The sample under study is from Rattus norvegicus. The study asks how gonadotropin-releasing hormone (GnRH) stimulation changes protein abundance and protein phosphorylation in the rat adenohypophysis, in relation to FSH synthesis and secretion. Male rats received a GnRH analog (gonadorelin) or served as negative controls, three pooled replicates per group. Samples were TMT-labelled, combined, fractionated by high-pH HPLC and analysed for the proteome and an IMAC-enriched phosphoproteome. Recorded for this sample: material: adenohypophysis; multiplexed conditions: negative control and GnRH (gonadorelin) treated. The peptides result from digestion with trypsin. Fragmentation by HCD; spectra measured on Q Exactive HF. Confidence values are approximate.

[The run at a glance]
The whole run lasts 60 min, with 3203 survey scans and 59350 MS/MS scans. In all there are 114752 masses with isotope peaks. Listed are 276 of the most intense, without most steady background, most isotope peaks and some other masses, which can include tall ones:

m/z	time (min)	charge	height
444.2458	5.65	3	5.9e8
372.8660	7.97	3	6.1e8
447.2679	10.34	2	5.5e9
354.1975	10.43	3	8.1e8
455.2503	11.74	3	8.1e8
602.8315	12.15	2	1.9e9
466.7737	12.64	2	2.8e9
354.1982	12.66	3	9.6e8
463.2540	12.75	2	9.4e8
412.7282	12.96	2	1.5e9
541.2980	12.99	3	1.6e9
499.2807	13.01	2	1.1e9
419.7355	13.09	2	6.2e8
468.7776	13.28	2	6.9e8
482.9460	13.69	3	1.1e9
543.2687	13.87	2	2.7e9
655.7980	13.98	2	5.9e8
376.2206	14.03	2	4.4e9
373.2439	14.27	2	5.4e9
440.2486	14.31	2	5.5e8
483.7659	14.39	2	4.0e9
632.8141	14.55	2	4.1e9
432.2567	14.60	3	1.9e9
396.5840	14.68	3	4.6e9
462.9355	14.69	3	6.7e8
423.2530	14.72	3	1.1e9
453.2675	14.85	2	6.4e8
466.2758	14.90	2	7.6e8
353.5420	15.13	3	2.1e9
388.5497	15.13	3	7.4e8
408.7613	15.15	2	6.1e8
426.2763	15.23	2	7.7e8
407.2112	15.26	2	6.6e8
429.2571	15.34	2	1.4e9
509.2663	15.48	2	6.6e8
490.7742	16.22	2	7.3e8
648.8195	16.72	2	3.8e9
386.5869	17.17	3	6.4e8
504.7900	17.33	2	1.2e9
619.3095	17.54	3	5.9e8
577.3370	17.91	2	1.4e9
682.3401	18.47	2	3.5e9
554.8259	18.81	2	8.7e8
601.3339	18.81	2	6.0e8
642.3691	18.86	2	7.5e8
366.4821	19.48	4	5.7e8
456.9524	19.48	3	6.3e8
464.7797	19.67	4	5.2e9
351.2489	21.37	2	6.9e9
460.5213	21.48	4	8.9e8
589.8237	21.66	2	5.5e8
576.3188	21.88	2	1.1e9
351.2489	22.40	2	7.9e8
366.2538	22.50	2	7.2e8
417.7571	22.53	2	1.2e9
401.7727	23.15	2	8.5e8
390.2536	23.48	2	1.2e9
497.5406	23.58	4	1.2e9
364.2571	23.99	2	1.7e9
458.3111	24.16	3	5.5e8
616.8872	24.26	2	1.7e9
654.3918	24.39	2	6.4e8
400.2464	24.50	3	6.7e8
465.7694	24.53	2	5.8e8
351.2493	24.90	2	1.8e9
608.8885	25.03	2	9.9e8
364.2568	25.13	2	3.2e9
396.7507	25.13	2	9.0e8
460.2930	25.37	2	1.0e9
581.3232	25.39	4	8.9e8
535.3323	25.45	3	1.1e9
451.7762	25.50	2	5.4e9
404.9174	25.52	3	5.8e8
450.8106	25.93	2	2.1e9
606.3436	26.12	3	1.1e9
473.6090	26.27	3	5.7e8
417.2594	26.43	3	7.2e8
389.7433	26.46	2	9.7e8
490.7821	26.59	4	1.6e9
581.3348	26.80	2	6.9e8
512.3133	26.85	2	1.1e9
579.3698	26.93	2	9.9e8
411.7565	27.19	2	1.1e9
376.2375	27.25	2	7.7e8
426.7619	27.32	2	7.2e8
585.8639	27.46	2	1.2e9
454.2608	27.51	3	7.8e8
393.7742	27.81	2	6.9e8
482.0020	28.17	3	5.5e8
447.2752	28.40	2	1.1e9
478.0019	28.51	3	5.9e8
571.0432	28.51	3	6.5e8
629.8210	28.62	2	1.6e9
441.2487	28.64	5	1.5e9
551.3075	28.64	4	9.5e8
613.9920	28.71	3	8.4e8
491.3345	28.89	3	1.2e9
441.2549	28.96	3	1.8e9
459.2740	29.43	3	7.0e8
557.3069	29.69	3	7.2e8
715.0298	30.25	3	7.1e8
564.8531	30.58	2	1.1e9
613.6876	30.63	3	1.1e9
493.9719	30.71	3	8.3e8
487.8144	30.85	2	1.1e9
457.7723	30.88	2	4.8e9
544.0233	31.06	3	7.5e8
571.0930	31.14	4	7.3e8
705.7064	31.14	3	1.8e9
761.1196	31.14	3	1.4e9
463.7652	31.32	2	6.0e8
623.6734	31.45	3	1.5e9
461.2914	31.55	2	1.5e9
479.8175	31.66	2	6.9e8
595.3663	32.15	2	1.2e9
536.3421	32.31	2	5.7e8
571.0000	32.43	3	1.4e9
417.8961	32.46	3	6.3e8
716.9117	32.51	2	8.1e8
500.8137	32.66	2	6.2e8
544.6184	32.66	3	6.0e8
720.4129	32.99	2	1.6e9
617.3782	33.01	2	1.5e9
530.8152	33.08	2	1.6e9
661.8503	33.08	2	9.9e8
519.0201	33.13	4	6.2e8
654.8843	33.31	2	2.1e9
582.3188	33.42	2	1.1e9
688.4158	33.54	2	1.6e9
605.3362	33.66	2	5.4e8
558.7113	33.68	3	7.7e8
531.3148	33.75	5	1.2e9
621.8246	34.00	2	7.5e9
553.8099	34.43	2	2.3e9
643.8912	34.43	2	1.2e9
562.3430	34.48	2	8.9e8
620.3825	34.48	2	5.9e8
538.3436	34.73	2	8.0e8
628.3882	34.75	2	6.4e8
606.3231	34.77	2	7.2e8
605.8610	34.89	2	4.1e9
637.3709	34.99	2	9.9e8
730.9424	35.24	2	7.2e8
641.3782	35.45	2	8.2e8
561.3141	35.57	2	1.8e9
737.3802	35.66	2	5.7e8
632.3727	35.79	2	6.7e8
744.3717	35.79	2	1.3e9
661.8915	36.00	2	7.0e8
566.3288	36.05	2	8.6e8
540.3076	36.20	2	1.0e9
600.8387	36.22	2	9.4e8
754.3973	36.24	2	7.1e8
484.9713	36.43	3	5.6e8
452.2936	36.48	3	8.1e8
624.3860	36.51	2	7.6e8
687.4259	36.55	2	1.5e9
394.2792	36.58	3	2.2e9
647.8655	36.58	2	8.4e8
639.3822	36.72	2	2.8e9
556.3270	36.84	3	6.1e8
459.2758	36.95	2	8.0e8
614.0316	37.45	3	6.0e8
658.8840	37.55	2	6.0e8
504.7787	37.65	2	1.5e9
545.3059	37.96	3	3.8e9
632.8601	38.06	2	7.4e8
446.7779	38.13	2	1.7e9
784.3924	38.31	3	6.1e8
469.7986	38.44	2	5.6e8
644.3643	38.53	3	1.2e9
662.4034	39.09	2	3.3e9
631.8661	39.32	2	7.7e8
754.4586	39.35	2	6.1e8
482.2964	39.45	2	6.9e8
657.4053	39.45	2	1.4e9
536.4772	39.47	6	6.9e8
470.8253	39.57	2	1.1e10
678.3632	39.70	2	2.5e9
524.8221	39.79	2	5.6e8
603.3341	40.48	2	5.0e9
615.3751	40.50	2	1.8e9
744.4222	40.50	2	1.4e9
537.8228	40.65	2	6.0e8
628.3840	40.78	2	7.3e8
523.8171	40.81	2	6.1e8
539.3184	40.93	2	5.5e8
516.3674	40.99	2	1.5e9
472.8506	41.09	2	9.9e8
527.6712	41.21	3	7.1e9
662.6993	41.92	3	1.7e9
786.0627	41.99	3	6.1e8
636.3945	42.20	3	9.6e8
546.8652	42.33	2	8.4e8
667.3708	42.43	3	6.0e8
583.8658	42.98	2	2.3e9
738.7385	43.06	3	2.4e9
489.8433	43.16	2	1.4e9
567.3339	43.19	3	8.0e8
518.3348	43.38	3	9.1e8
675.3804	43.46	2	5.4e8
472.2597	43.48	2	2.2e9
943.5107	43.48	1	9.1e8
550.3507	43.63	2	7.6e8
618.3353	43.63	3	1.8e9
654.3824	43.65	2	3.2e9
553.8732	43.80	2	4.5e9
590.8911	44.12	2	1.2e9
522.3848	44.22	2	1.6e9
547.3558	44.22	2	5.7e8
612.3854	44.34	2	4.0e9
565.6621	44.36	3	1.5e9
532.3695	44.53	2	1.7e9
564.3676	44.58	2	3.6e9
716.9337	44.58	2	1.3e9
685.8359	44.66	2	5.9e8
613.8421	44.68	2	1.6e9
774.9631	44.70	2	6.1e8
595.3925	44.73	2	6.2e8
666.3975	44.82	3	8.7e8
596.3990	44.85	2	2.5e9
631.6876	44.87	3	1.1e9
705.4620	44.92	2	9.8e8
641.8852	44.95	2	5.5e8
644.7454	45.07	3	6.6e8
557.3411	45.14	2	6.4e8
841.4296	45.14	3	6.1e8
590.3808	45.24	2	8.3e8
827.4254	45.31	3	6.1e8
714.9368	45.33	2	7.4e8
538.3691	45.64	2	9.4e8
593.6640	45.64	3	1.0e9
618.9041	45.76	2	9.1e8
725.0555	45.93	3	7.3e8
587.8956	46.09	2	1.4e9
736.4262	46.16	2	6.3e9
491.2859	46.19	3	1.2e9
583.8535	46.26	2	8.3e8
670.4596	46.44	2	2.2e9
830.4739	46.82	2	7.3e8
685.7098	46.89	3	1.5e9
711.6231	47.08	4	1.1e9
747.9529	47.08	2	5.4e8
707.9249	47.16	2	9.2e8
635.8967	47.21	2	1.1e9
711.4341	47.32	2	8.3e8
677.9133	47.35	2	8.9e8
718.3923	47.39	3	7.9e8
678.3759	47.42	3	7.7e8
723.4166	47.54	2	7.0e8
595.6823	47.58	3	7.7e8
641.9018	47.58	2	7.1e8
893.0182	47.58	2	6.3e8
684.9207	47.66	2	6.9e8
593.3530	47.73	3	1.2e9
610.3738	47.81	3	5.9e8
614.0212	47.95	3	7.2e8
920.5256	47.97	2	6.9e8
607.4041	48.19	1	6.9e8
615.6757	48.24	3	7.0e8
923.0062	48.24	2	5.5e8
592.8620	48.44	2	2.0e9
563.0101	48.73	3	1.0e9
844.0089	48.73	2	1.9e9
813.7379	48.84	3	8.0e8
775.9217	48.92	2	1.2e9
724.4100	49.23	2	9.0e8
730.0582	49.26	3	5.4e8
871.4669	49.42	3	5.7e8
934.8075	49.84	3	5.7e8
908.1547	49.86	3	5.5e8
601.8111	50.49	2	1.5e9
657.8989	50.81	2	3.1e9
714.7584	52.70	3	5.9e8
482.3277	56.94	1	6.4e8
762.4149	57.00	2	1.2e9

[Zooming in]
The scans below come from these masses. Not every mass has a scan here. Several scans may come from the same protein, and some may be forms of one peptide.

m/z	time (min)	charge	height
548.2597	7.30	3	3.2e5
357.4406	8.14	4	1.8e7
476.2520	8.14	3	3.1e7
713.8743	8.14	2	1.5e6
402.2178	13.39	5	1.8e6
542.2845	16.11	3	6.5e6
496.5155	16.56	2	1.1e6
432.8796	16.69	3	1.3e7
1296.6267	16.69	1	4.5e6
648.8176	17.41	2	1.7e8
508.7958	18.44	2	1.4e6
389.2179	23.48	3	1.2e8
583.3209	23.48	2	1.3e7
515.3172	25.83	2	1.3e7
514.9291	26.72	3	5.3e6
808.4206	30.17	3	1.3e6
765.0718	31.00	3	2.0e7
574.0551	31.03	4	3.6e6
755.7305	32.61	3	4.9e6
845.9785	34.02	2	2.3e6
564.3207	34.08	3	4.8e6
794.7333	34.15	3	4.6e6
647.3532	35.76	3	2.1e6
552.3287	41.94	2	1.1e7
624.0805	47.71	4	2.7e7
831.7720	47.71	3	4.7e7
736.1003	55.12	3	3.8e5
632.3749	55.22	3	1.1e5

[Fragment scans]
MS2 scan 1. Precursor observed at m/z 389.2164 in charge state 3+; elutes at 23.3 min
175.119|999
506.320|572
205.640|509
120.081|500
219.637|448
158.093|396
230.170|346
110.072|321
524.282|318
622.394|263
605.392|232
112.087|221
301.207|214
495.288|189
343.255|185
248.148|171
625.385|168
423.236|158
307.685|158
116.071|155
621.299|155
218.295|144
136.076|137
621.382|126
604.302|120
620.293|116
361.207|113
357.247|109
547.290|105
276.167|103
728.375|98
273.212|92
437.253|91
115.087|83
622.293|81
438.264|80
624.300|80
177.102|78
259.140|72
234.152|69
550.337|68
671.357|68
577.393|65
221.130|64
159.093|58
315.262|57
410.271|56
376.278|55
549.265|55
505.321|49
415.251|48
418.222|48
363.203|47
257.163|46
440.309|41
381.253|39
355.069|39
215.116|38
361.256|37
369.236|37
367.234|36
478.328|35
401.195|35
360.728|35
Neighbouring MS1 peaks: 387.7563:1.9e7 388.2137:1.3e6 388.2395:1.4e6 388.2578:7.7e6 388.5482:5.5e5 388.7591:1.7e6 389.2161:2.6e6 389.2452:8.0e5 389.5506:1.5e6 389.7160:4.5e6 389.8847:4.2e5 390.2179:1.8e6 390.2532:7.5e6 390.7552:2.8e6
Best hit: [+229.1629]-AHGFTFTR
Conf.: almost certain
Protein: a variant or close relative of Pyruvate dehydrogenase E1 component subunit alpha, somatic form, mitochondrial (Pdha1, P26284)
Peaks accounted for:
  110.072 imm. H
  112.087 imm. R-NH3
  120.081 imm. F
  158.093 y1-NH3
  175.119 y1
  219.637 b2^2
  230.170 cleaved tag
  248.148 b3^2
  259.140 y2-NH3
  273.212 a1
  276.167 y2
  301.207 b1
  363.203 b5-H2O^2
  410.271 a2
  423.236 y3
  438.264 b2
  495.288 b3
  524.282 y4
  671.357 y5
  728.375 y6

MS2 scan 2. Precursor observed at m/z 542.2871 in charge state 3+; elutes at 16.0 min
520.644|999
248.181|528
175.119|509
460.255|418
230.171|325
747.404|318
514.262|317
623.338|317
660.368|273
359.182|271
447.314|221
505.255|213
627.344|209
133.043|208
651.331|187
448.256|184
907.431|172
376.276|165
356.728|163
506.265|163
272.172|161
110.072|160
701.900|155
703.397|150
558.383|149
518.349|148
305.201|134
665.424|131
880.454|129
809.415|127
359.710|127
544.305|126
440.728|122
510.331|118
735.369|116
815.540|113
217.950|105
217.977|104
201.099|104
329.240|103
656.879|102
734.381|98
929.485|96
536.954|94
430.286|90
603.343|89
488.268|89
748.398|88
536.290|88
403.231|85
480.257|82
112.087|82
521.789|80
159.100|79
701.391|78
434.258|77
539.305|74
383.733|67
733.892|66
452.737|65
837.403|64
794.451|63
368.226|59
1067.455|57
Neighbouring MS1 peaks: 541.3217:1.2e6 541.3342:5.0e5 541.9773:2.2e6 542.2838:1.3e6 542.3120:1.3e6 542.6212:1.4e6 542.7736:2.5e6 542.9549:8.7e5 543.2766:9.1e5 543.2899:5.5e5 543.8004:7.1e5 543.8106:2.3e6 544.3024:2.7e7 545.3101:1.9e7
Best hit: VTK[+229.1629]C[+57.0215]C[+57.0215]SGSLVER
Conf.: almost certain
Protein: Albumin (Alb, P02770)
Peaks accounted for:
  112.087 imm. R-NH3
  133.043 imm. C(cam)
  175.119 y1
  230.171 cleaved tag
  359.710 b4^2
  403.231 y3
  558.383 b3
  603.343 y5
  660.368 y6
  701.391 b4-NH3
  747.404 y7
  907.431 y8
  1067.455 y9

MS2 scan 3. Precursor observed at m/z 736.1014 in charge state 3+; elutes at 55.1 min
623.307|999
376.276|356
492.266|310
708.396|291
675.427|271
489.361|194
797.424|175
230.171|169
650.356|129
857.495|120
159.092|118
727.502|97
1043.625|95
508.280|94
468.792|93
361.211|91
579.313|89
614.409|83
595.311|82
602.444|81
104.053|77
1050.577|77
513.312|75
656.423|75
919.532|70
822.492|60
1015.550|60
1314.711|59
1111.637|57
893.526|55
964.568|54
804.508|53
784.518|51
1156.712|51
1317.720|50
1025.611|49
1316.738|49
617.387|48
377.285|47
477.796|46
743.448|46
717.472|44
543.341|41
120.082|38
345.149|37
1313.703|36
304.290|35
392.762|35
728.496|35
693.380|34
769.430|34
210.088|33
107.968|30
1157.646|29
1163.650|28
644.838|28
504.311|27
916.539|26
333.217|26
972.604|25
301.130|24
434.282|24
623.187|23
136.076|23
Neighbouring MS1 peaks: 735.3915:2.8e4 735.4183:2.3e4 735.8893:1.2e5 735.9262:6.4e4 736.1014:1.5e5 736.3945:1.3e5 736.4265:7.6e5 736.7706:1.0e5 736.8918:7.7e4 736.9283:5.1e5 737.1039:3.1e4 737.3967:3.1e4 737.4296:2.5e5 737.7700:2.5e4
Best hit: [+229.1629]-LLSAIGTSAIMDSDLLK[+229.1629]
Conf.: almost certain
Protein: [histone H3]-lysine(4) N-methyltransferase (Setd1a, A0A0G2K6T6)
Peaks accounted for:
  104.053 imm. M
  230.171 cleaved tag
  376.276 y1
  489.361 y2
  602.444 y3
  614.409 b4
  717.472 y4
  727.502 b5
  784.518 b6
  804.508 y5
  919.532 y6
  972.604 b8
  1025.611 b9-H2O
  1043.625 b9
  1050.577 y7
  1156.712 b10
  1163.650 y8
Another precursor seems to contribute: [+229.1629]-MFAAFPTTK[+229.1629] [z=2] - b2 508.280, b4 650.356, y4 675.427, b5 797.424, y5 822.492, y6 893.526, y7 964.568, y8 1111.637

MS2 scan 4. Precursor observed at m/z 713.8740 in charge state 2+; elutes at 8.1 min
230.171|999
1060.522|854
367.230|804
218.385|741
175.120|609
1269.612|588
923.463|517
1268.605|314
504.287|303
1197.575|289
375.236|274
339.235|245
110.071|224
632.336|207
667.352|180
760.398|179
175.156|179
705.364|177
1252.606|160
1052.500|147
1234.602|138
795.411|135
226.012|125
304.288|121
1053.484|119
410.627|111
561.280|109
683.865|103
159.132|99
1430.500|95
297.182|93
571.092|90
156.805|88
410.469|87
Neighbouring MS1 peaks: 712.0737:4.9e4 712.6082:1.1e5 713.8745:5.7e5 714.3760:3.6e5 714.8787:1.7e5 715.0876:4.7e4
Best hit: [+229.1629]-HHYQAGESLR
Conf.: almost certain
Protein: Seizure 6-like protein 2 (Sez6l2, A6I9J3)
Peaks accounted for:
  110.071 imm. H
  175.120 y1
  230.171 cleaved tag
  339.235 a1
  367.230 b1
  375.236 y3
  504.287 b2
  561.280 b8-H2O^2
  632.336 y6
  667.352 b3
  705.364 precursor-NH3^2
  760.398 y7
  795.411 b4
  923.463 b6
  1052.500 b7
  1060.522 y9
  1234.602 b9-H2O

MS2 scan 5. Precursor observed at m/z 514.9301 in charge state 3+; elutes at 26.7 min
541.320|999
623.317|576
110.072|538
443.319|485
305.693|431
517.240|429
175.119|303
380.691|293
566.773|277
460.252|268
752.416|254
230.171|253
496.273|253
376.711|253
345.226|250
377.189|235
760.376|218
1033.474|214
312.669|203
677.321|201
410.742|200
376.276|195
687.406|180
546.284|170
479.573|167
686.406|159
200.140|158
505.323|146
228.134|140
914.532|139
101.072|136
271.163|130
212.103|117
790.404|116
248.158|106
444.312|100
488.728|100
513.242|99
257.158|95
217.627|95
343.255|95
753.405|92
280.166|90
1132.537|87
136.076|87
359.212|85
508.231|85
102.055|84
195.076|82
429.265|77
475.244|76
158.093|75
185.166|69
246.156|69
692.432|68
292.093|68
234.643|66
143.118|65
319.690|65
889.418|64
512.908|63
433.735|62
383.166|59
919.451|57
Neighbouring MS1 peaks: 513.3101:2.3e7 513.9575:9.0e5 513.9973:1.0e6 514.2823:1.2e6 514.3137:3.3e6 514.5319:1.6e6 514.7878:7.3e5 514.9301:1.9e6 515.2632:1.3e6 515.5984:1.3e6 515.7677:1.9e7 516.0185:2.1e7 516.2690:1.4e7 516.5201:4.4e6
Best hit: [+229.1629]-EHQELMAWNR
Conf.: almost certain
Protein: Small ribosomal subunit protein mS26 (Mrps26, Q9EPJ3)
Peaks accounted for:
  101.072 imm. Q
  102.055 imm. E
  110.072 imm. H
  158.093 y1-NH3
  175.119 y1
  230.171 cleaved tag
  312.669 b3^2
  359.212 b1
  377.189 b4^2
  433.735 b5^2
  475.244 y3
  496.273 b2
  546.284 y4
  677.321 y5
  790.404 y6
  919.451 y7

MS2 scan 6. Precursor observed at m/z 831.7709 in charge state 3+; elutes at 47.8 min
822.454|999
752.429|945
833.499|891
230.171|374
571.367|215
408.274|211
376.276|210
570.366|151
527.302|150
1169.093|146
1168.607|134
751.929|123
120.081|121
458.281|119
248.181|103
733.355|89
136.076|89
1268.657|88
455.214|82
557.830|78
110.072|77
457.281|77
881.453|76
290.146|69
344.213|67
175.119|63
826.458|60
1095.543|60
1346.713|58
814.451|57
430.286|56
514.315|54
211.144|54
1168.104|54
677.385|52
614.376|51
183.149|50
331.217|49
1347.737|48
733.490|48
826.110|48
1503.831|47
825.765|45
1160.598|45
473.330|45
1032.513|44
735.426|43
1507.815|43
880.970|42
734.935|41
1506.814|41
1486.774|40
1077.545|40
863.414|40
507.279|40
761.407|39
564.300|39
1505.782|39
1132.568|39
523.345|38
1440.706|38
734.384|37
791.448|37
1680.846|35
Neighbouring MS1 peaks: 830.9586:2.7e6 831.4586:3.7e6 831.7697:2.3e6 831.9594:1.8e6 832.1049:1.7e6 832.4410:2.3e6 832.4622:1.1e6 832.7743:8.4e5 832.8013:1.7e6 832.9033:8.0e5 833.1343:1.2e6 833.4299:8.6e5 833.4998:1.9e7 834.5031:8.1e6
Best hit: [+229.1629]-TVMGDFAQFVDK[+229.1629]C[+57.0215]C[+57.0215]K[+229.1629]
Conf.: highly likely
Protein: Albumin (Alb, P02770)
Peaks accounted for:
  120.081 imm. F
  230.171 cleaved tag
  331.217 b1
  376.276 y1
  430.286 b2
  527.302 y4^2
  825.765 precursor-H2O^3
  880.970 y10^2
  1032.513 y13^2
  1440.706 b11

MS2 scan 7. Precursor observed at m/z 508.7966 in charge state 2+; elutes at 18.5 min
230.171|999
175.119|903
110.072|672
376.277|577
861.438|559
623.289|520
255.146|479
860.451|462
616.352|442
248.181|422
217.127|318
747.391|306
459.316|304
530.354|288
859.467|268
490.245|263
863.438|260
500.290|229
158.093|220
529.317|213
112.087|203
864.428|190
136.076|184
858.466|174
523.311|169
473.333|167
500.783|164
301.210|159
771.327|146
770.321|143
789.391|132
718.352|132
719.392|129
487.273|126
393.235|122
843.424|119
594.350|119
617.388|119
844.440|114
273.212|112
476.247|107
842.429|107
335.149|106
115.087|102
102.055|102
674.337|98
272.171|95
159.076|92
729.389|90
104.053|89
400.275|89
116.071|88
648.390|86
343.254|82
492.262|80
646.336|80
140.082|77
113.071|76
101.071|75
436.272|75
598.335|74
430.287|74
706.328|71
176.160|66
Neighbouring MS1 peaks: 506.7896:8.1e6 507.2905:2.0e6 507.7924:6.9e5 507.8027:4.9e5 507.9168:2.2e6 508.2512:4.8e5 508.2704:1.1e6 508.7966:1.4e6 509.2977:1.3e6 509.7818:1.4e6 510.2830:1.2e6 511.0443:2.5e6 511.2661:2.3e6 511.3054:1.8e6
Best hit: [+229.1629]-LGTFHGR
Conf.: highly likely
Protein: SUN domain-containing ossification factor (Suco, Q710E6)
Peaks accounted for:
  110.072 imm. H
  112.087 imm. R-NH3
  158.093 y1-NH3
  175.119 y1
  230.171 cleaved tag
  343.254 b1
  400.275 b2
  473.333 a3
  648.390 b4
  674.337 y6
Another precursor seems to contribute: [+229.1629]-AVESMPR [z=2] - y2 272.171, y4 490.245, b3 529.317, b4 616.352, y6 718.352, b5 747.391, b6 844.440

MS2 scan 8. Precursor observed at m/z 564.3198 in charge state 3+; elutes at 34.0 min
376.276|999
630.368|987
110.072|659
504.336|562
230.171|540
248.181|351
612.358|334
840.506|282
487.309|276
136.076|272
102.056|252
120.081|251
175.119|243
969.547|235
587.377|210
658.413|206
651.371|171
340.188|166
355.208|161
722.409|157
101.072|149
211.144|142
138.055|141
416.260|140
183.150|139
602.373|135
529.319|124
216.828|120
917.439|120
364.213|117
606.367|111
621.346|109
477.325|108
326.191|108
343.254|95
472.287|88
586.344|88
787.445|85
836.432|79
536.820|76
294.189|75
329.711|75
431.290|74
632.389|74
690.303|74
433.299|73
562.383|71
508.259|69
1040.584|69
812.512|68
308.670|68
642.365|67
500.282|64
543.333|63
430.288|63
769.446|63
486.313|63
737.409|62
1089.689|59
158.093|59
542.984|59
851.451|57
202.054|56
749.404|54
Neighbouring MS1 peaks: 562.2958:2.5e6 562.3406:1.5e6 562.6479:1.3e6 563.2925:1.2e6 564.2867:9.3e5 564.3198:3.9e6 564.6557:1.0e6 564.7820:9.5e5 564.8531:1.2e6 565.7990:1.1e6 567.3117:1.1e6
Best hit: [+229.1629]-IEGTPLEAM[+15.9949]QK[+229.1629]
Conf.: almost certain
Protein: NADH dehydrogenase [ubiquinone] 1 beta subcomplex subunit 3 (Ndufb3, A0A8I5Y9A4)
Peaks accounted for:
  101.072 imm. Q
  102.056 imm. E
  230.171 cleaved tag
  294.189 y3-CH4SO^2
  326.191 y3^2
  340.188 internal-PLE
  343.254 b1
  376.276 y1
  487.309 y2-NH3
  504.336 y2
  529.319 b3
  542.984 precursor-CH4SO^3
  602.373 a4
  612.358 b4-H2O
  630.368 b4
  651.371 y3
  658.413 y4-CH4SO
  722.409 y4
  812.512 a6
  840.506 b6
  851.451 y5
  969.547 b7
  1040.584 b8

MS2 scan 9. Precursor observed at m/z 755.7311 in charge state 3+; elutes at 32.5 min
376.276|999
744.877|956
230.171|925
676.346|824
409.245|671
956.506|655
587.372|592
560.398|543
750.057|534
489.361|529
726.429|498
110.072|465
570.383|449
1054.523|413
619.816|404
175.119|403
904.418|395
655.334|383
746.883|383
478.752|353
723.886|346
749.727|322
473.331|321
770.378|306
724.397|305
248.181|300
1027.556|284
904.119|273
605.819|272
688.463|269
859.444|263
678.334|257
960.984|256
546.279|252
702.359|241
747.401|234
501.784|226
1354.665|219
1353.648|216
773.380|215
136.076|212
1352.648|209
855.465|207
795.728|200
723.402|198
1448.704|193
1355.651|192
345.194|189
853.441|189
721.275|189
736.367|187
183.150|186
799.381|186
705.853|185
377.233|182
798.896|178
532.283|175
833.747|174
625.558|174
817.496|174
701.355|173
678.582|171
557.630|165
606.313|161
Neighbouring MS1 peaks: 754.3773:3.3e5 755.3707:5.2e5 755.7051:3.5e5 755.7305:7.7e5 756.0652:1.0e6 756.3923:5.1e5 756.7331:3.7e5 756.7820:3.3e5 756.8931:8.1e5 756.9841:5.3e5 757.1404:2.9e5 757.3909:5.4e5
Best hit: [+229.1629]-DK[+229.1629]DNC[+57.0215]FATEGPNLVAR
Conf.: almost certain
Protein: Albumin (Alb, P02770)
Peaks accounted for:
  175.119 y1
  230.171 cleaved tag
  345.194 b1
  409.245 b3^2
  546.279 b5^2
  619.816 b6^2
  655.334 b7^2
  705.853 b8^2
  726.429 y7
  749.727 precursor-H2O^3
  750.057 precursor-NH3^3
  770.378 b9^2
  798.896 b10^2
  817.496 b3
  855.465 y8
  956.506 y9
  960.984 b13^2
  1027.556 y10
  1448.704 y13

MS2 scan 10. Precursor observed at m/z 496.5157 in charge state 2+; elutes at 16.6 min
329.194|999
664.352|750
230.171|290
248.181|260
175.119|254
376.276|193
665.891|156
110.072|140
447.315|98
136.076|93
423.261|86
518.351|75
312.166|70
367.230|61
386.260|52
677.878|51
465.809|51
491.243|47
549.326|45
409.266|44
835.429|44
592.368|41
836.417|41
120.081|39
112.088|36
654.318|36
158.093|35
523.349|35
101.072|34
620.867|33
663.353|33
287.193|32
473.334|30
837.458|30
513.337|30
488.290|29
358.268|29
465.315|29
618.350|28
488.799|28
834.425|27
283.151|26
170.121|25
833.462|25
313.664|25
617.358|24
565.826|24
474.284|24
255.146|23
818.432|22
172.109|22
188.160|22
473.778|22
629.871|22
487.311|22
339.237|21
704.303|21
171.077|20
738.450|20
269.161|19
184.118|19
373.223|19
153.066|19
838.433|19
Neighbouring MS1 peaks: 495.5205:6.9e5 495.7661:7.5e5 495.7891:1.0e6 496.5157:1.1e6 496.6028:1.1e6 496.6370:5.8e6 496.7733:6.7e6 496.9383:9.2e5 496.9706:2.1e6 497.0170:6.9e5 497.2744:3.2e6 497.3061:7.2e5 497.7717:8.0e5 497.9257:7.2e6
Best hit: no peptide assigned

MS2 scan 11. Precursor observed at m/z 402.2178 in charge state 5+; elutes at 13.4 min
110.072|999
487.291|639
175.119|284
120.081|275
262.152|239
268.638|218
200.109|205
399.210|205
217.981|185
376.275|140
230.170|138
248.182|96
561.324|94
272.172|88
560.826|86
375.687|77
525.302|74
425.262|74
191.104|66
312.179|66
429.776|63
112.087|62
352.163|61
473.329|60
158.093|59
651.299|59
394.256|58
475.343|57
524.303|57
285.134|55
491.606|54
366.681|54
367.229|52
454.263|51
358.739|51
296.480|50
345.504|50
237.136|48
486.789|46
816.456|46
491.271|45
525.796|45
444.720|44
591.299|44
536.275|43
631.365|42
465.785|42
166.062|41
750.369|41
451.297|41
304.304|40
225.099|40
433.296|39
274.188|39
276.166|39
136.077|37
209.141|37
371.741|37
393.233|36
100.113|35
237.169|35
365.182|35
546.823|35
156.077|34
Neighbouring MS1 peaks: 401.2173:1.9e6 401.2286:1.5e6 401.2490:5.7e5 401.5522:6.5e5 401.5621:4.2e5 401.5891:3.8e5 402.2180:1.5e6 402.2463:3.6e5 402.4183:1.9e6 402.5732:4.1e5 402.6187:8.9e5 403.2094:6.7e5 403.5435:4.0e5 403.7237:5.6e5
Best hit: [+229.1629]-K[+229.1629]EAADFHVDHHSR
Conf.: almost certain
Protein: Nucleoside diphosphate kinase homolog 7 (Nme7, Q9QXL7)
Peaks accounted for:
  110.072 imm. H
  112.087 imm. R-NH3
  120.081 imm. F
  158.093 y1-NH3
  175.119 y1
  191.104 y3-H2O^2
  200.109 y3^2
  209.141 internal-HV-CO
  225.099 internal-HS
  230.170 cleaved tag
  237.136 internal-HV
  262.152 y2
  268.638 y4^2
  285.134 internal-FH
  296.480 y7^3
  345.504 y8^3
  352.163 internal-HVD
  358.739 b2^2
  366.681 y6-H2O^2
  375.687 y6^2
  394.256 b3^2
  399.210 y3
  429.776 b4^2
  487.291 b5^2
  491.271 b9^3
  491.606 b9^3+i
  536.275 y4
  560.826 b6^2
  561.324 b6^2+i
  651.299 y5
  750.369 y6

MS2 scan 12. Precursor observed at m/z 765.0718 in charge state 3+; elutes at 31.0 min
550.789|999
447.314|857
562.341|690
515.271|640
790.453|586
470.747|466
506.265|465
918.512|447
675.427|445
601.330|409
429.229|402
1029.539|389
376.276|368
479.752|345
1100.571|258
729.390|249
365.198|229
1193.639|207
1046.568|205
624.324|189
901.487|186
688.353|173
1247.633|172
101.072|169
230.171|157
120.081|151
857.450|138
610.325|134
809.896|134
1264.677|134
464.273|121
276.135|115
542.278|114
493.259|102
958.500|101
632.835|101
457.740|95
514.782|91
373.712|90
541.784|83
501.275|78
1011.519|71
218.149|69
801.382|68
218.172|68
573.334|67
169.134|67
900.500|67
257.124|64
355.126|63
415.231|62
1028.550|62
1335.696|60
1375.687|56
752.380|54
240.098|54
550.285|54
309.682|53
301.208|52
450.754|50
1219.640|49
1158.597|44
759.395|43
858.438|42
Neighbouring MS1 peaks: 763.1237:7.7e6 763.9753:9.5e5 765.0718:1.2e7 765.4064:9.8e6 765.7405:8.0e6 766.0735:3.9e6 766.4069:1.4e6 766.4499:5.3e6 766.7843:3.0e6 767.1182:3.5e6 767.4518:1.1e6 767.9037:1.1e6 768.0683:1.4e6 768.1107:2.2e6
Best hit: [+229.1629]-AYHQQTAAFQQDLDAK[+229.1629]
Conf.: almost certain
Protein: Coiled-coil domain-containing protein 127 (Ccdc127, Q6PEB9)
Peaks accounted for:
  101.072 imm. Q
  120.081 imm. F
  230.171 cleaved tag
  257.124 internal-QQ
  276.135 internal-FQ
  301.208 b1
  365.198 b4^2
  376.276 y1
  429.229 b5^2
  447.314 y2
  450.754 y6-H2O^2
  464.273 b2
  470.747 b6-H2O^2
  479.752 b6^2
  506.265 b7-H2O^2
  514.782 y7-H2O^2
  515.271 b7^2
  541.784 b8-H2O^2
  542.278 b8-NH3^2
  550.789 b8^2
  562.341 y3
  573.334 a3
  601.330 b3
  624.324 b9^2
  632.835 y9^2
  675.427 y4
  688.353 b10^2
  729.390 b4
  752.380 b11^2
  759.395 precursor-NH3^3
  790.453 y5
  801.382 b12-NH3^2
  809.896 b12^2
  857.450 b5
  900.500 y6-H2O
  901.487 y6-NH3
  918.512 y6
  958.500 b6
  1011.519 b7-H2O
  1028.550 y7-H2O
  1029.539 b7
  1046.568 y7
  1100.571 b8
  1193.639 y8
  1219.640 a9
  1247.633 b9
  1264.677 y9
  1375.687 b10

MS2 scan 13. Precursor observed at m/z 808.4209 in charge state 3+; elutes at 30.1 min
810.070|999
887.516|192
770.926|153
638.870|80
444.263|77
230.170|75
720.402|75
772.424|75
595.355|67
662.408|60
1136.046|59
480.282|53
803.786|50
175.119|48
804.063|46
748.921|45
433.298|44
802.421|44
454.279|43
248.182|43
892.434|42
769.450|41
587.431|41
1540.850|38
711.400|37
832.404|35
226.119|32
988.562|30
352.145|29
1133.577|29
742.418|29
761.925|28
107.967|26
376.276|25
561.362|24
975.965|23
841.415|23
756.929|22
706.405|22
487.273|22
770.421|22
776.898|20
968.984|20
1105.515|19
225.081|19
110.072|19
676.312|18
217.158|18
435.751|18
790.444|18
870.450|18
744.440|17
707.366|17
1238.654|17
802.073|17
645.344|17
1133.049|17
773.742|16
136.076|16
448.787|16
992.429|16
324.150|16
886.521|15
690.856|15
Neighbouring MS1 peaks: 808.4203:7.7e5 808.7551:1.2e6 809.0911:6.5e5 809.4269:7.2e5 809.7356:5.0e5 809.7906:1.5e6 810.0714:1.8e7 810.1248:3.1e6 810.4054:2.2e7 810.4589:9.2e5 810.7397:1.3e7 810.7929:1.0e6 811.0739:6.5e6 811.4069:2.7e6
Best hit: [+229.1629]-AADK[+229.1629]DNC[+57.0215]FATEGP[+15.9949]NLVAR
Conf.: less likely
Protein: Albumin (Alb, P02770), if the peptide is right
Peaks accounted for:
  175.119 y1
  230.170 cleaved tag
  480.282 b5^2
  487.273 b3
  690.856 b8^2
  742.418 y7
  776.898 b10^2
  802.421 precursor-H2O^3
  832.404 b11-H2O^2
  841.415 b11^2
  968.984 y15^2

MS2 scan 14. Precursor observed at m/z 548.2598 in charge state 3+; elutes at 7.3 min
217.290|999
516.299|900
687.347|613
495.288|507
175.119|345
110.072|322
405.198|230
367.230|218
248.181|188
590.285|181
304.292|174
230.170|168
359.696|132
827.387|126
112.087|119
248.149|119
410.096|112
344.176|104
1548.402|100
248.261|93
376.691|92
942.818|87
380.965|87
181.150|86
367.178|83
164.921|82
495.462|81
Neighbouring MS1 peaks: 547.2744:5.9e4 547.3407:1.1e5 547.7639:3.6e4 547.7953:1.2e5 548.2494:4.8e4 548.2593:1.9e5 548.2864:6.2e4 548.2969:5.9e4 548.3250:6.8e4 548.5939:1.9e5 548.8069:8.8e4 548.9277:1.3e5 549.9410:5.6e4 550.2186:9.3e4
Best hit: [+229.1629]-HQPC[+57.0215]GM[+15.9949]PGTAGER
Conf.: highly likely
Protein: Doublesex- and mab-3-related transcription factor C1 (Dmrtc1, Q4QR87)
Peaks accounted for:
  110.072 imm. H
  112.087 imm. R-NH3
  175.119 y1
  230.170 cleaved tag
  248.149 b2^2
  344.176 y7^2
  367.230 b1
  376.691 b4^2
  405.198 b5^2
  495.288 b2
  590.285 y6
  687.347 y7

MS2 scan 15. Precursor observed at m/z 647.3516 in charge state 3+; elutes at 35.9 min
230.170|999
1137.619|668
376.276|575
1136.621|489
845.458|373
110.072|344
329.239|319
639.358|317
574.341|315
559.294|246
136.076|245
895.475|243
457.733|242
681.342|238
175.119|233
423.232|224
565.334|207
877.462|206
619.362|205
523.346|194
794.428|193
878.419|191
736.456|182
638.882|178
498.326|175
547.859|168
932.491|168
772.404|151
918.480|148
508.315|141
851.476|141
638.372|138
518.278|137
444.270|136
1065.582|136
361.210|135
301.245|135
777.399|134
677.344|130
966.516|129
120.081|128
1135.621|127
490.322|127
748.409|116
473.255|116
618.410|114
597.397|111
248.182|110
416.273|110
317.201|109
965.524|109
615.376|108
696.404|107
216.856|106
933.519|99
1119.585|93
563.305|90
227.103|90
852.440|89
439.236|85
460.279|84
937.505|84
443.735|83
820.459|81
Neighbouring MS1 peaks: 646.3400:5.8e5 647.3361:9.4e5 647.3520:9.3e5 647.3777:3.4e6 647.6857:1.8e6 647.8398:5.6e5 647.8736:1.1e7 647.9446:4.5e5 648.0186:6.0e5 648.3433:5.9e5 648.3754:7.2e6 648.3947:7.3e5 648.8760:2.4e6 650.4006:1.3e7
Best hit: [+229.1629]-SNSYLTISPEENK[+229.1629]
Conf.: almost certain
Protein: SUN domain-containing ossification factor (Suco, Q710E6)
Peaks accounted for:
  136.076 imm. Y
  230.170 cleaved tag
  317.201 b1
  376.276 y1
  423.232 y5^2
  490.322 y2
  518.278 b3
  619.362 y3
  681.342 b4
  748.409 y4
  777.399 b5-NH3
  794.428 b5
  845.458 y5
  877.462 b6-H2O
  895.475 b6
  932.491 y6

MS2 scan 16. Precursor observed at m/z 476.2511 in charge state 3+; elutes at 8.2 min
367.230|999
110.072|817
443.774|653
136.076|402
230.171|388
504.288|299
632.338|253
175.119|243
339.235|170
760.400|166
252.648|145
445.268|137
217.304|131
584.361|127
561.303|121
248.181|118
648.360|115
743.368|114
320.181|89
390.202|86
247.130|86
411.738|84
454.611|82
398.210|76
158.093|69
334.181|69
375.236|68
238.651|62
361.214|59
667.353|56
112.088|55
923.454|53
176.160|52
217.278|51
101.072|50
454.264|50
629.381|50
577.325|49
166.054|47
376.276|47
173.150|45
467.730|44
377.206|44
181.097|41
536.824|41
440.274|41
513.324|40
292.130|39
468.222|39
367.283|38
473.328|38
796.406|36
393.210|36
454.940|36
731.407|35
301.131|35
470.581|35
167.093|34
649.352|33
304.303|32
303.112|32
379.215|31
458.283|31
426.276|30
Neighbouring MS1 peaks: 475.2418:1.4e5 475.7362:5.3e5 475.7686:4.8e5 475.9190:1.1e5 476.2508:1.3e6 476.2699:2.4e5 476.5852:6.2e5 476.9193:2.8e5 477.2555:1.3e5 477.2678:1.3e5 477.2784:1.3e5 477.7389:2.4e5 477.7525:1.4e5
The same neutral mass as scan 4, at another charge and at about the same time. The peaks in common include scan 4's b1, b2, b3, y1, y3, y6 and y7.
Best hit: [+229.1629]-HHYQAGESLR
Conf.: highly likely
Protein: Seizure 6-like protein 2 (Sez6l2, A6I9J3)
Peaks accounted for:
  101.072 imm. Q
  110.072 imm. H
  112.088 imm. R-NH3
  136.076 imm. Y
  158.093 y1-NH3
  175.119 y1
  230.171 cleaved tag
  252.648 b2^2
  292.130 internal-YQ
  301.131 internal-HY
  334.181 b3^2
  339.235 a1
  367.230 b1
  375.236 y3
  398.210 b4^2
  470.581 precursor-NH3^3
  504.288 b2
  561.303 y5
  632.338 y6
  667.353 b3
  743.368 y7-NH3
  760.400 y7

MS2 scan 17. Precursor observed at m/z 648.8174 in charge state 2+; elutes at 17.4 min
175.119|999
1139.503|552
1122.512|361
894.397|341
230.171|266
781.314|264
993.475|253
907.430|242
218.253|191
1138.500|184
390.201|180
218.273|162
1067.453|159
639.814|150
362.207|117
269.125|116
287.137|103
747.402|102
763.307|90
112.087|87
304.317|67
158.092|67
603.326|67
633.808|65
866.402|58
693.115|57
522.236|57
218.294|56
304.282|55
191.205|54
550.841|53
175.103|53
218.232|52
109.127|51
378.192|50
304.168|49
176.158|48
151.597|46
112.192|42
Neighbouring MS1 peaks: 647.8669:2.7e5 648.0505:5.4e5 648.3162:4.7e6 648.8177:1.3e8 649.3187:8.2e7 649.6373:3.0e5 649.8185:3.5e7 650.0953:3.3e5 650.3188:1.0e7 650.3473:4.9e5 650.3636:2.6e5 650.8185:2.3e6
Compared with scan 2, this peptide measures about 328.22 Da lighter. Shared peaks include scan 2's y1, y7 and y8.
Best hit: [+229.1629]-C[+57.0215]C[+57.0215]SGSLVER
Conf.: almost certain
Protein: Albumin (Alb, P02770)
Peaks accounted for:
  112.087 imm. R-NH3
  158.092 y1-NH3
  175.119 y1
  230.171 cleaved tag
  287.137 y2-NH3
  362.207 a1
  390.201 b1
  522.236 a2
  639.814 precursor-H2O^2
  747.402 y7
  763.307 b5-H2O
  781.314 b5
  866.402 a6
  894.397 b6
  907.430 y8
  993.475 b7
  1122.512 b8

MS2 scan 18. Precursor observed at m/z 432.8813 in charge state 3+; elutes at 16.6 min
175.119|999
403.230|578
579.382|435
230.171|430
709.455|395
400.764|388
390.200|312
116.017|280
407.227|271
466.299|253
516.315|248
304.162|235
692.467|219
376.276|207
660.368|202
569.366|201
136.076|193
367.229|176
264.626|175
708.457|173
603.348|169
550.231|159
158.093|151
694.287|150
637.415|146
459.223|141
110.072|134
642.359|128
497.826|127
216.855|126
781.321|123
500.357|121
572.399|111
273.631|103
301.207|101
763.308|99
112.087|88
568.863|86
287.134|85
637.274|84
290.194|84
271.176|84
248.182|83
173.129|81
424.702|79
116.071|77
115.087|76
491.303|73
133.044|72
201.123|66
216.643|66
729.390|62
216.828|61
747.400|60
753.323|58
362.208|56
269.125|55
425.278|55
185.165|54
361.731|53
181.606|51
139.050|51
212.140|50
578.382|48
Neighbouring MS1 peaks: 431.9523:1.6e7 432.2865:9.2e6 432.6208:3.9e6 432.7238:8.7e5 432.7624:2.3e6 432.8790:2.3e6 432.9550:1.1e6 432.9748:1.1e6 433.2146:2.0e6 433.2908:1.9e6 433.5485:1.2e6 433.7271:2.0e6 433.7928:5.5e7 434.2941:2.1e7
Same neutral mass as scan 17, at another charge. Recurring here: that scan's b1, b5, y1 and y7.
Best hit: [+229.1629]-C[+57.0215]C[+57.0215]SGSLVER
Conf.: almost certain
Protein: Albumin (Alb, P02770)
Peaks accounted for:
  112.087 imm. R-NH3
  133.044 imm. C(cam)
  158.093 y1-NH3
  175.119 y1
  230.171 cleaved tag
  287.134 y2-NH3
  304.162 y2
  362.208 a1
  390.200 b1
  403.230 y3
  516.315 y4
  550.231 b2
  603.348 y5
  642.359 y6-H2O
  660.368 y6
  694.287 b4
  729.390 y7-H2O
  747.400 y7
  753.323 a5
  763.308 b5-H2O
  781.321 b5

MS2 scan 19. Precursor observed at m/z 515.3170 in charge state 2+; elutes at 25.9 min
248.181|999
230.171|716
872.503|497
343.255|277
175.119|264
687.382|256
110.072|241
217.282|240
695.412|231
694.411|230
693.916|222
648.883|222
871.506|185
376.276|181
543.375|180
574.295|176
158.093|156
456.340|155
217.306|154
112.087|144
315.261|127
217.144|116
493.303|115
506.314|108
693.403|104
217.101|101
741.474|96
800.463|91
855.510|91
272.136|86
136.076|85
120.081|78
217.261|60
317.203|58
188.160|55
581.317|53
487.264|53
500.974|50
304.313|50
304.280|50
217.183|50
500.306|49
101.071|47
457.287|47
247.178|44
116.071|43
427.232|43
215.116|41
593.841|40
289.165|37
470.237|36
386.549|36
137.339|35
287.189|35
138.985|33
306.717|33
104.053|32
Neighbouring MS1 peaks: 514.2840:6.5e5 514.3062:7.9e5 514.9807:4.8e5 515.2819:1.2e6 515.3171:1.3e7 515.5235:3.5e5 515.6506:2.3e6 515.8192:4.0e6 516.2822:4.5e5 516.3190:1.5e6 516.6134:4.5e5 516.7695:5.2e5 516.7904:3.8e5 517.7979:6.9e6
Best hit: [+229.1629]-LISPTGGR
Conf.: highly likely
Protein: SEC24 homolog A, COPII coat complex component (Sec24a, D3ZZA8)
Peaks accounted for:
  112.087 imm. R-NH3
  158.093 y1-NH3
  175.119 y1
  215.116 y2-NH3
  230.171 cleaved tag
  272.136 y3-NH3
  289.165 y3
  315.261 a1
  343.255 b1
  456.340 b2
  470.237 y5-NH3
  487.264 y5
  506.314 precursor-H2O^2
  543.375 b3
  574.295 y6
  687.382 y7
  741.474 b5
  855.510 b7

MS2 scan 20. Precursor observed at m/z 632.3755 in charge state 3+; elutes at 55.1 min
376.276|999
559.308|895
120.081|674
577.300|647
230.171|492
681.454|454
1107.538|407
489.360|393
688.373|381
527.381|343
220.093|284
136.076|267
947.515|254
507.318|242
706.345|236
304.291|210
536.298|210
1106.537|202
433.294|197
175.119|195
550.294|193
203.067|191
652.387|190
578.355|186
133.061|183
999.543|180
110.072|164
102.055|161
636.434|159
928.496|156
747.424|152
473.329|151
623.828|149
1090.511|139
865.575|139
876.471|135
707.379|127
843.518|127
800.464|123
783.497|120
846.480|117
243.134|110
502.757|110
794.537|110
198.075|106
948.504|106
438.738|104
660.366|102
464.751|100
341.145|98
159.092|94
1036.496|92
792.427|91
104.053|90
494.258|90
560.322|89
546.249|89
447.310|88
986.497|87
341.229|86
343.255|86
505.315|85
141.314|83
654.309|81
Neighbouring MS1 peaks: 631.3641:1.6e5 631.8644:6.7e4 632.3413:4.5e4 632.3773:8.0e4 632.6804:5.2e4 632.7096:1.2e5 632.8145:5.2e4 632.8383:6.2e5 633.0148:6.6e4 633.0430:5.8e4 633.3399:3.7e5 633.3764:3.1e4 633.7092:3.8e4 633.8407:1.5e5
Best hit: [+229.1629]-LNIDQDALFFLK[+229.1629]
Conf.: highly likely
Protein: Autophagy related 2B (Atg2b, F1MAF8)
Peaks accounted for:
  120.081 imm. F
  230.171 cleaved tag
  343.255 b1
  376.276 y1
  489.360 y2
  636.434 y3
  783.497 y4
  928.496 b6
  999.543 b7

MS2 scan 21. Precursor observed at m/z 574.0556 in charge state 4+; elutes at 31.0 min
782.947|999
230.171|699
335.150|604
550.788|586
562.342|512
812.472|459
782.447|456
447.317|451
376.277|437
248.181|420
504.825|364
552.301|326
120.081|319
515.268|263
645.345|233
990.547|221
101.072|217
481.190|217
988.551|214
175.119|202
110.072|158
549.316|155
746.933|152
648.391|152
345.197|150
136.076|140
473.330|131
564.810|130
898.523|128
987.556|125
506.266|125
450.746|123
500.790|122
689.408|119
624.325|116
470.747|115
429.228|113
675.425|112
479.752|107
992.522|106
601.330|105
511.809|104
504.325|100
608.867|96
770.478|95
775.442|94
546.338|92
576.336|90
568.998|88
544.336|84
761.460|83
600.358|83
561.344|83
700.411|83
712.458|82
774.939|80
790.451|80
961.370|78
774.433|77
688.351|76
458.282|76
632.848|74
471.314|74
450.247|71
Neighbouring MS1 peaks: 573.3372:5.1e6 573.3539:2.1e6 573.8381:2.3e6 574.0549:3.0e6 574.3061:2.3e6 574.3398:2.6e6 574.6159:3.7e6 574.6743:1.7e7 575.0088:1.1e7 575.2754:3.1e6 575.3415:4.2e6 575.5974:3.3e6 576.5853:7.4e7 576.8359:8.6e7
The same neutral mass as scan 12, at another charge and at about the same time. Recurring here: scan 12's b9^2, b10^2, y1, y2, y3, y4, y5 and y9^2.
Best hit: [+229.1629]-AYHQQTAAFQQDLDAK[+229.1629]
Conf.: almost certain
Protein: Coiled-coil domain-containing protein 127 (Ccdc127, Q6PEB9)
Peaks accounted for:
  101.072 imm. Q
  110.072 imm. H
  120.081 imm. F
  136.076 imm. Y
  230.171 cleaved tag
  376.277 y1
  429.228 b5^2
  447.317 y2
  470.747 b6-H2O^2
  479.752 b6^2
  506.266 b7-H2O^2
  515.268 b7^2
  544.336 y3-H2O
  550.788 b8^2
  562.342 y3
  601.330 b3
  624.325 b9^2
  632.848 y9^2
  675.425 y4
  688.351 b10^2
  790.451 y5

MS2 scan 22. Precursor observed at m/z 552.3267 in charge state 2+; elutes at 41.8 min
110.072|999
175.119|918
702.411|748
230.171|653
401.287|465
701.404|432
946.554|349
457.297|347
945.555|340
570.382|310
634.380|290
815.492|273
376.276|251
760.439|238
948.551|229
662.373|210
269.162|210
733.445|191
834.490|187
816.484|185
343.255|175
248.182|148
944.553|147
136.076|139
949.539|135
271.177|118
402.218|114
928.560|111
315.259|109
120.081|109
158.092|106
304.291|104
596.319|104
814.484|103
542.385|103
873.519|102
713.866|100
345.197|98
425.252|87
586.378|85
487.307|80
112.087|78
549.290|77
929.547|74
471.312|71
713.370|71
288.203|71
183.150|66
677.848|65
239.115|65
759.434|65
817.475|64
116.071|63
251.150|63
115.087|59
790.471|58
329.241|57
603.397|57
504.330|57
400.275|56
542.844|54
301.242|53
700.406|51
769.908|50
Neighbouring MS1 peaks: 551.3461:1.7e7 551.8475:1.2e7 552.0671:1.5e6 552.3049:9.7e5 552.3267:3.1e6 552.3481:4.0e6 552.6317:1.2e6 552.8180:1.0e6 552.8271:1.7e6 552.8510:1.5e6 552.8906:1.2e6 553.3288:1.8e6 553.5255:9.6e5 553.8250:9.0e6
Best hit: [+229.1629]-GDFIPGLR
Conf.: highly likely
Protein: Pyruvate dehydrogenase E1 component subunit alpha, somatic form, mitochondrial (Pdha1, P26284)
Peaks accounted for:
  112.087 imm. R-NH3
  120.081 imm. F
  158.092 y1-NH3
  175.119 y1
  230.171 cleaved tag
  271.177 y2-NH3
  288.203 y2
  402.218 b2
  425.252 y4-NH3
  549.290 b3
  634.380 a4
  662.373 b4
  759.434 b5
  929.547 b7

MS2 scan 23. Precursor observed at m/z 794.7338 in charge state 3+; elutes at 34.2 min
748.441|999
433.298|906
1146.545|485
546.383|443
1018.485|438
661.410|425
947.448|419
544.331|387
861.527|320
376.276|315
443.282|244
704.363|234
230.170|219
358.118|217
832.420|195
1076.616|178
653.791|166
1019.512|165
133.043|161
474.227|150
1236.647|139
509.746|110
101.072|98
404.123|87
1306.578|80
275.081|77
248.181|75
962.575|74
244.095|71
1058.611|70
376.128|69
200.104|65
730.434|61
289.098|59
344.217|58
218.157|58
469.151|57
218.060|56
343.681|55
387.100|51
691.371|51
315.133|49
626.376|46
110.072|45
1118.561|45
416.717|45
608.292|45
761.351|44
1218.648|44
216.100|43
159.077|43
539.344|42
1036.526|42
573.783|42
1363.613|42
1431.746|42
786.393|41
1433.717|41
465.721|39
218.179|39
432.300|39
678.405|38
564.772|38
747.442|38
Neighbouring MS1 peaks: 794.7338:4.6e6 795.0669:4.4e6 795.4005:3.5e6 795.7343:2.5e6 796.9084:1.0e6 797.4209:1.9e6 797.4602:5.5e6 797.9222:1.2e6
Best hit: [+229.1629]-NVTC[+57.0215]QDAQC[+57.0215]GGTLSDLGK[+229.1629]
Conf.: almost certain
Protein: Vacuolar ATPase assembly protein VMA12 (Vma12, Q5BK13)
Peaks accounted for:
  101.072 imm. Q
  133.043 imm. C(cam)
  159.077 internal-GT
  200.104 internal-AQ
  216.100 internal-GGT
  218.060 internal-C[+57.0215]G
  230.170 cleaved tag
  244.095 internal-QD
  275.081 internal-C[+57.0215]GG
  289.098 internal-C[+57.0215]Q
  315.133 internal-QDA
  344.217 b1
  376.128 internal-C[+57.0215]GGT
  376.276 y1
  404.123 internal-C[+57.0215]QD
  433.298 y2
  443.282 b2
  544.331 b3
  546.383 y3
  661.410 y4
  704.363 b4
  730.434 y5-H2O
  748.441 y5
  832.420 b5
  861.527 y6
  947.448 b6
  962.575 y7
  1018.485 b7
  1058.611 y9-H2O
  1076.616 y9
  1146.545 b8
  1218.648 y10-H2O
  1236.647 y10
  1306.578 b9

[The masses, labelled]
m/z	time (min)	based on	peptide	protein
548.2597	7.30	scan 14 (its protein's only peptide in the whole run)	[+229.1629]-HQPC[+57.0215]GM[+15.9949]PGTAGER	Dmrtc1 (rests on one peptide)
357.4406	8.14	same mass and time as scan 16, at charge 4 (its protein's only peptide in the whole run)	[+229.1629]-HHYQAGESLR	Sez6l2 (rests on one peptide)
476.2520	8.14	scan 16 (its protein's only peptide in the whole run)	[+229.1629]-HHYQAGESLR	Sez6l2 (rests on one peptide)
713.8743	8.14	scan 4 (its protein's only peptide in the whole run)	[+229.1629]-HHYQAGESLR	Sez6l2 (rests on one peptide)
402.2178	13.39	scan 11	[+229.1629]-K[+229.1629]EAADFHVDHHSR	Nme7
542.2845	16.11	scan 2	VTK[+229.1629]C[+57.0215]C[+57.0215]SGSLVER	Alb
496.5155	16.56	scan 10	unlabelled	-
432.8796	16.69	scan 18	[+229.1629]-C[+57.0215]C[+57.0215]SGSLVER	Alb
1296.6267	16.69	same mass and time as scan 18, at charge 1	[+229.1629]-C[+57.0215]C[+57.0215]SGSLVER	Alb
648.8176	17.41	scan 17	[+229.1629]-C[+57.0215]C[+57.0215]SGSLVER	Alb
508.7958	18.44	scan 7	[+229.1629]-LGTFHGR	Suco
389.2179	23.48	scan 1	[+229.1629]-AHGFTFTR	a variant or close relative of Pdha1
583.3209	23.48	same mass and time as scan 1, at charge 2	[+229.1629]-AHGFTFTR	a variant or close relative of Pdha1
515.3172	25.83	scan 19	[+229.1629]-LISPTGGR	Sec24a
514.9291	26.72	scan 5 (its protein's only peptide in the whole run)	[+229.1629]-EHQELMAWNR	Mrps26 (rests on one peptide)
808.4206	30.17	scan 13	[+229.1629]-AADK[+229.1629]DNC[+57.0215]FATEGP[+15.9949]NLVAR (only a guess)	Alb, if the peptide is right
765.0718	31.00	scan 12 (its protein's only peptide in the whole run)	[+229.1629]-AYHQQTAAFQQDLDAK[+229.1629]	Ccdc127 (rests on one peptide)
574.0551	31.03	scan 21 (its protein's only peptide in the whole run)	[+229.1629]-AYHQQTAAFQQDLDAK[+229.1629]	Ccdc127 (rests on one peptide)
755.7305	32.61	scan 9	[+229.1629]-DK[+229.1629]DNC[+57.0215]FATEGPNLVAR	Alb
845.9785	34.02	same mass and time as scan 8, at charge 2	[+229.1629]-IEGTPLEAM[+15.9949]QK[+229.1629]	Ndufb3
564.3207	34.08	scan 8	[+229.1629]-IEGTPLEAM[+15.9949]QK[+229.1629]	Ndufb3
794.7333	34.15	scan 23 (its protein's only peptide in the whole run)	[+229.1629]-NVTC[+57.0215]QDAQC[+57.0215]GGTLSDLGK[+229.1629]	Vma12 (rests on one peptide)
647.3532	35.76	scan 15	[+229.1629]-SNSYLTISPEENK[+229.1629]	Suco
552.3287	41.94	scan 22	[+229.1629]-GDFIPGLR	Pdha1
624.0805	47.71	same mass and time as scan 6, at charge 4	[+229.1629]-TVMGDFAQFVDK[+229.1629]C[+57.0215]C[+57.0215]K[+229.1629]	Alb
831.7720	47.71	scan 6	[+229.1629]-TVMGDFAQFVDK[+229.1629]C[+57.0215]C[+57.0215]K[+229.1629]	Alb
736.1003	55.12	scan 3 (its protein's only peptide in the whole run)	[+229.1629]-LLSAIGTSAIMDSDLLK[+229.1629]	Setd1a (rests on one peptide)
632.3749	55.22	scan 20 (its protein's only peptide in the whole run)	[+229.1629]-LNIDQDALFFLK[+229.1629]	Atg2b (rests on one peptide)

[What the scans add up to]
- Scans 1 and 22: 2 peptides of Pyruvate dehydrogenase E1 component subunit alpha, somatic form, mitochondrial (Pdha1, P26284) or of its close relatives.
- Scans 2, 6, 9, 17 and 18: 4 peptides of Albumin (Alb, P02770). These scans cover residues 497-508, 570-584 and 587-602 of its 608 residues. Scan 13 may belong here too.
- Scans 7 and 15: 2 peptides of SUN domain-containing ossification factor (Suco, Q710E6). These scans cover residues 73-85 and 395-401 of its 1253 residues.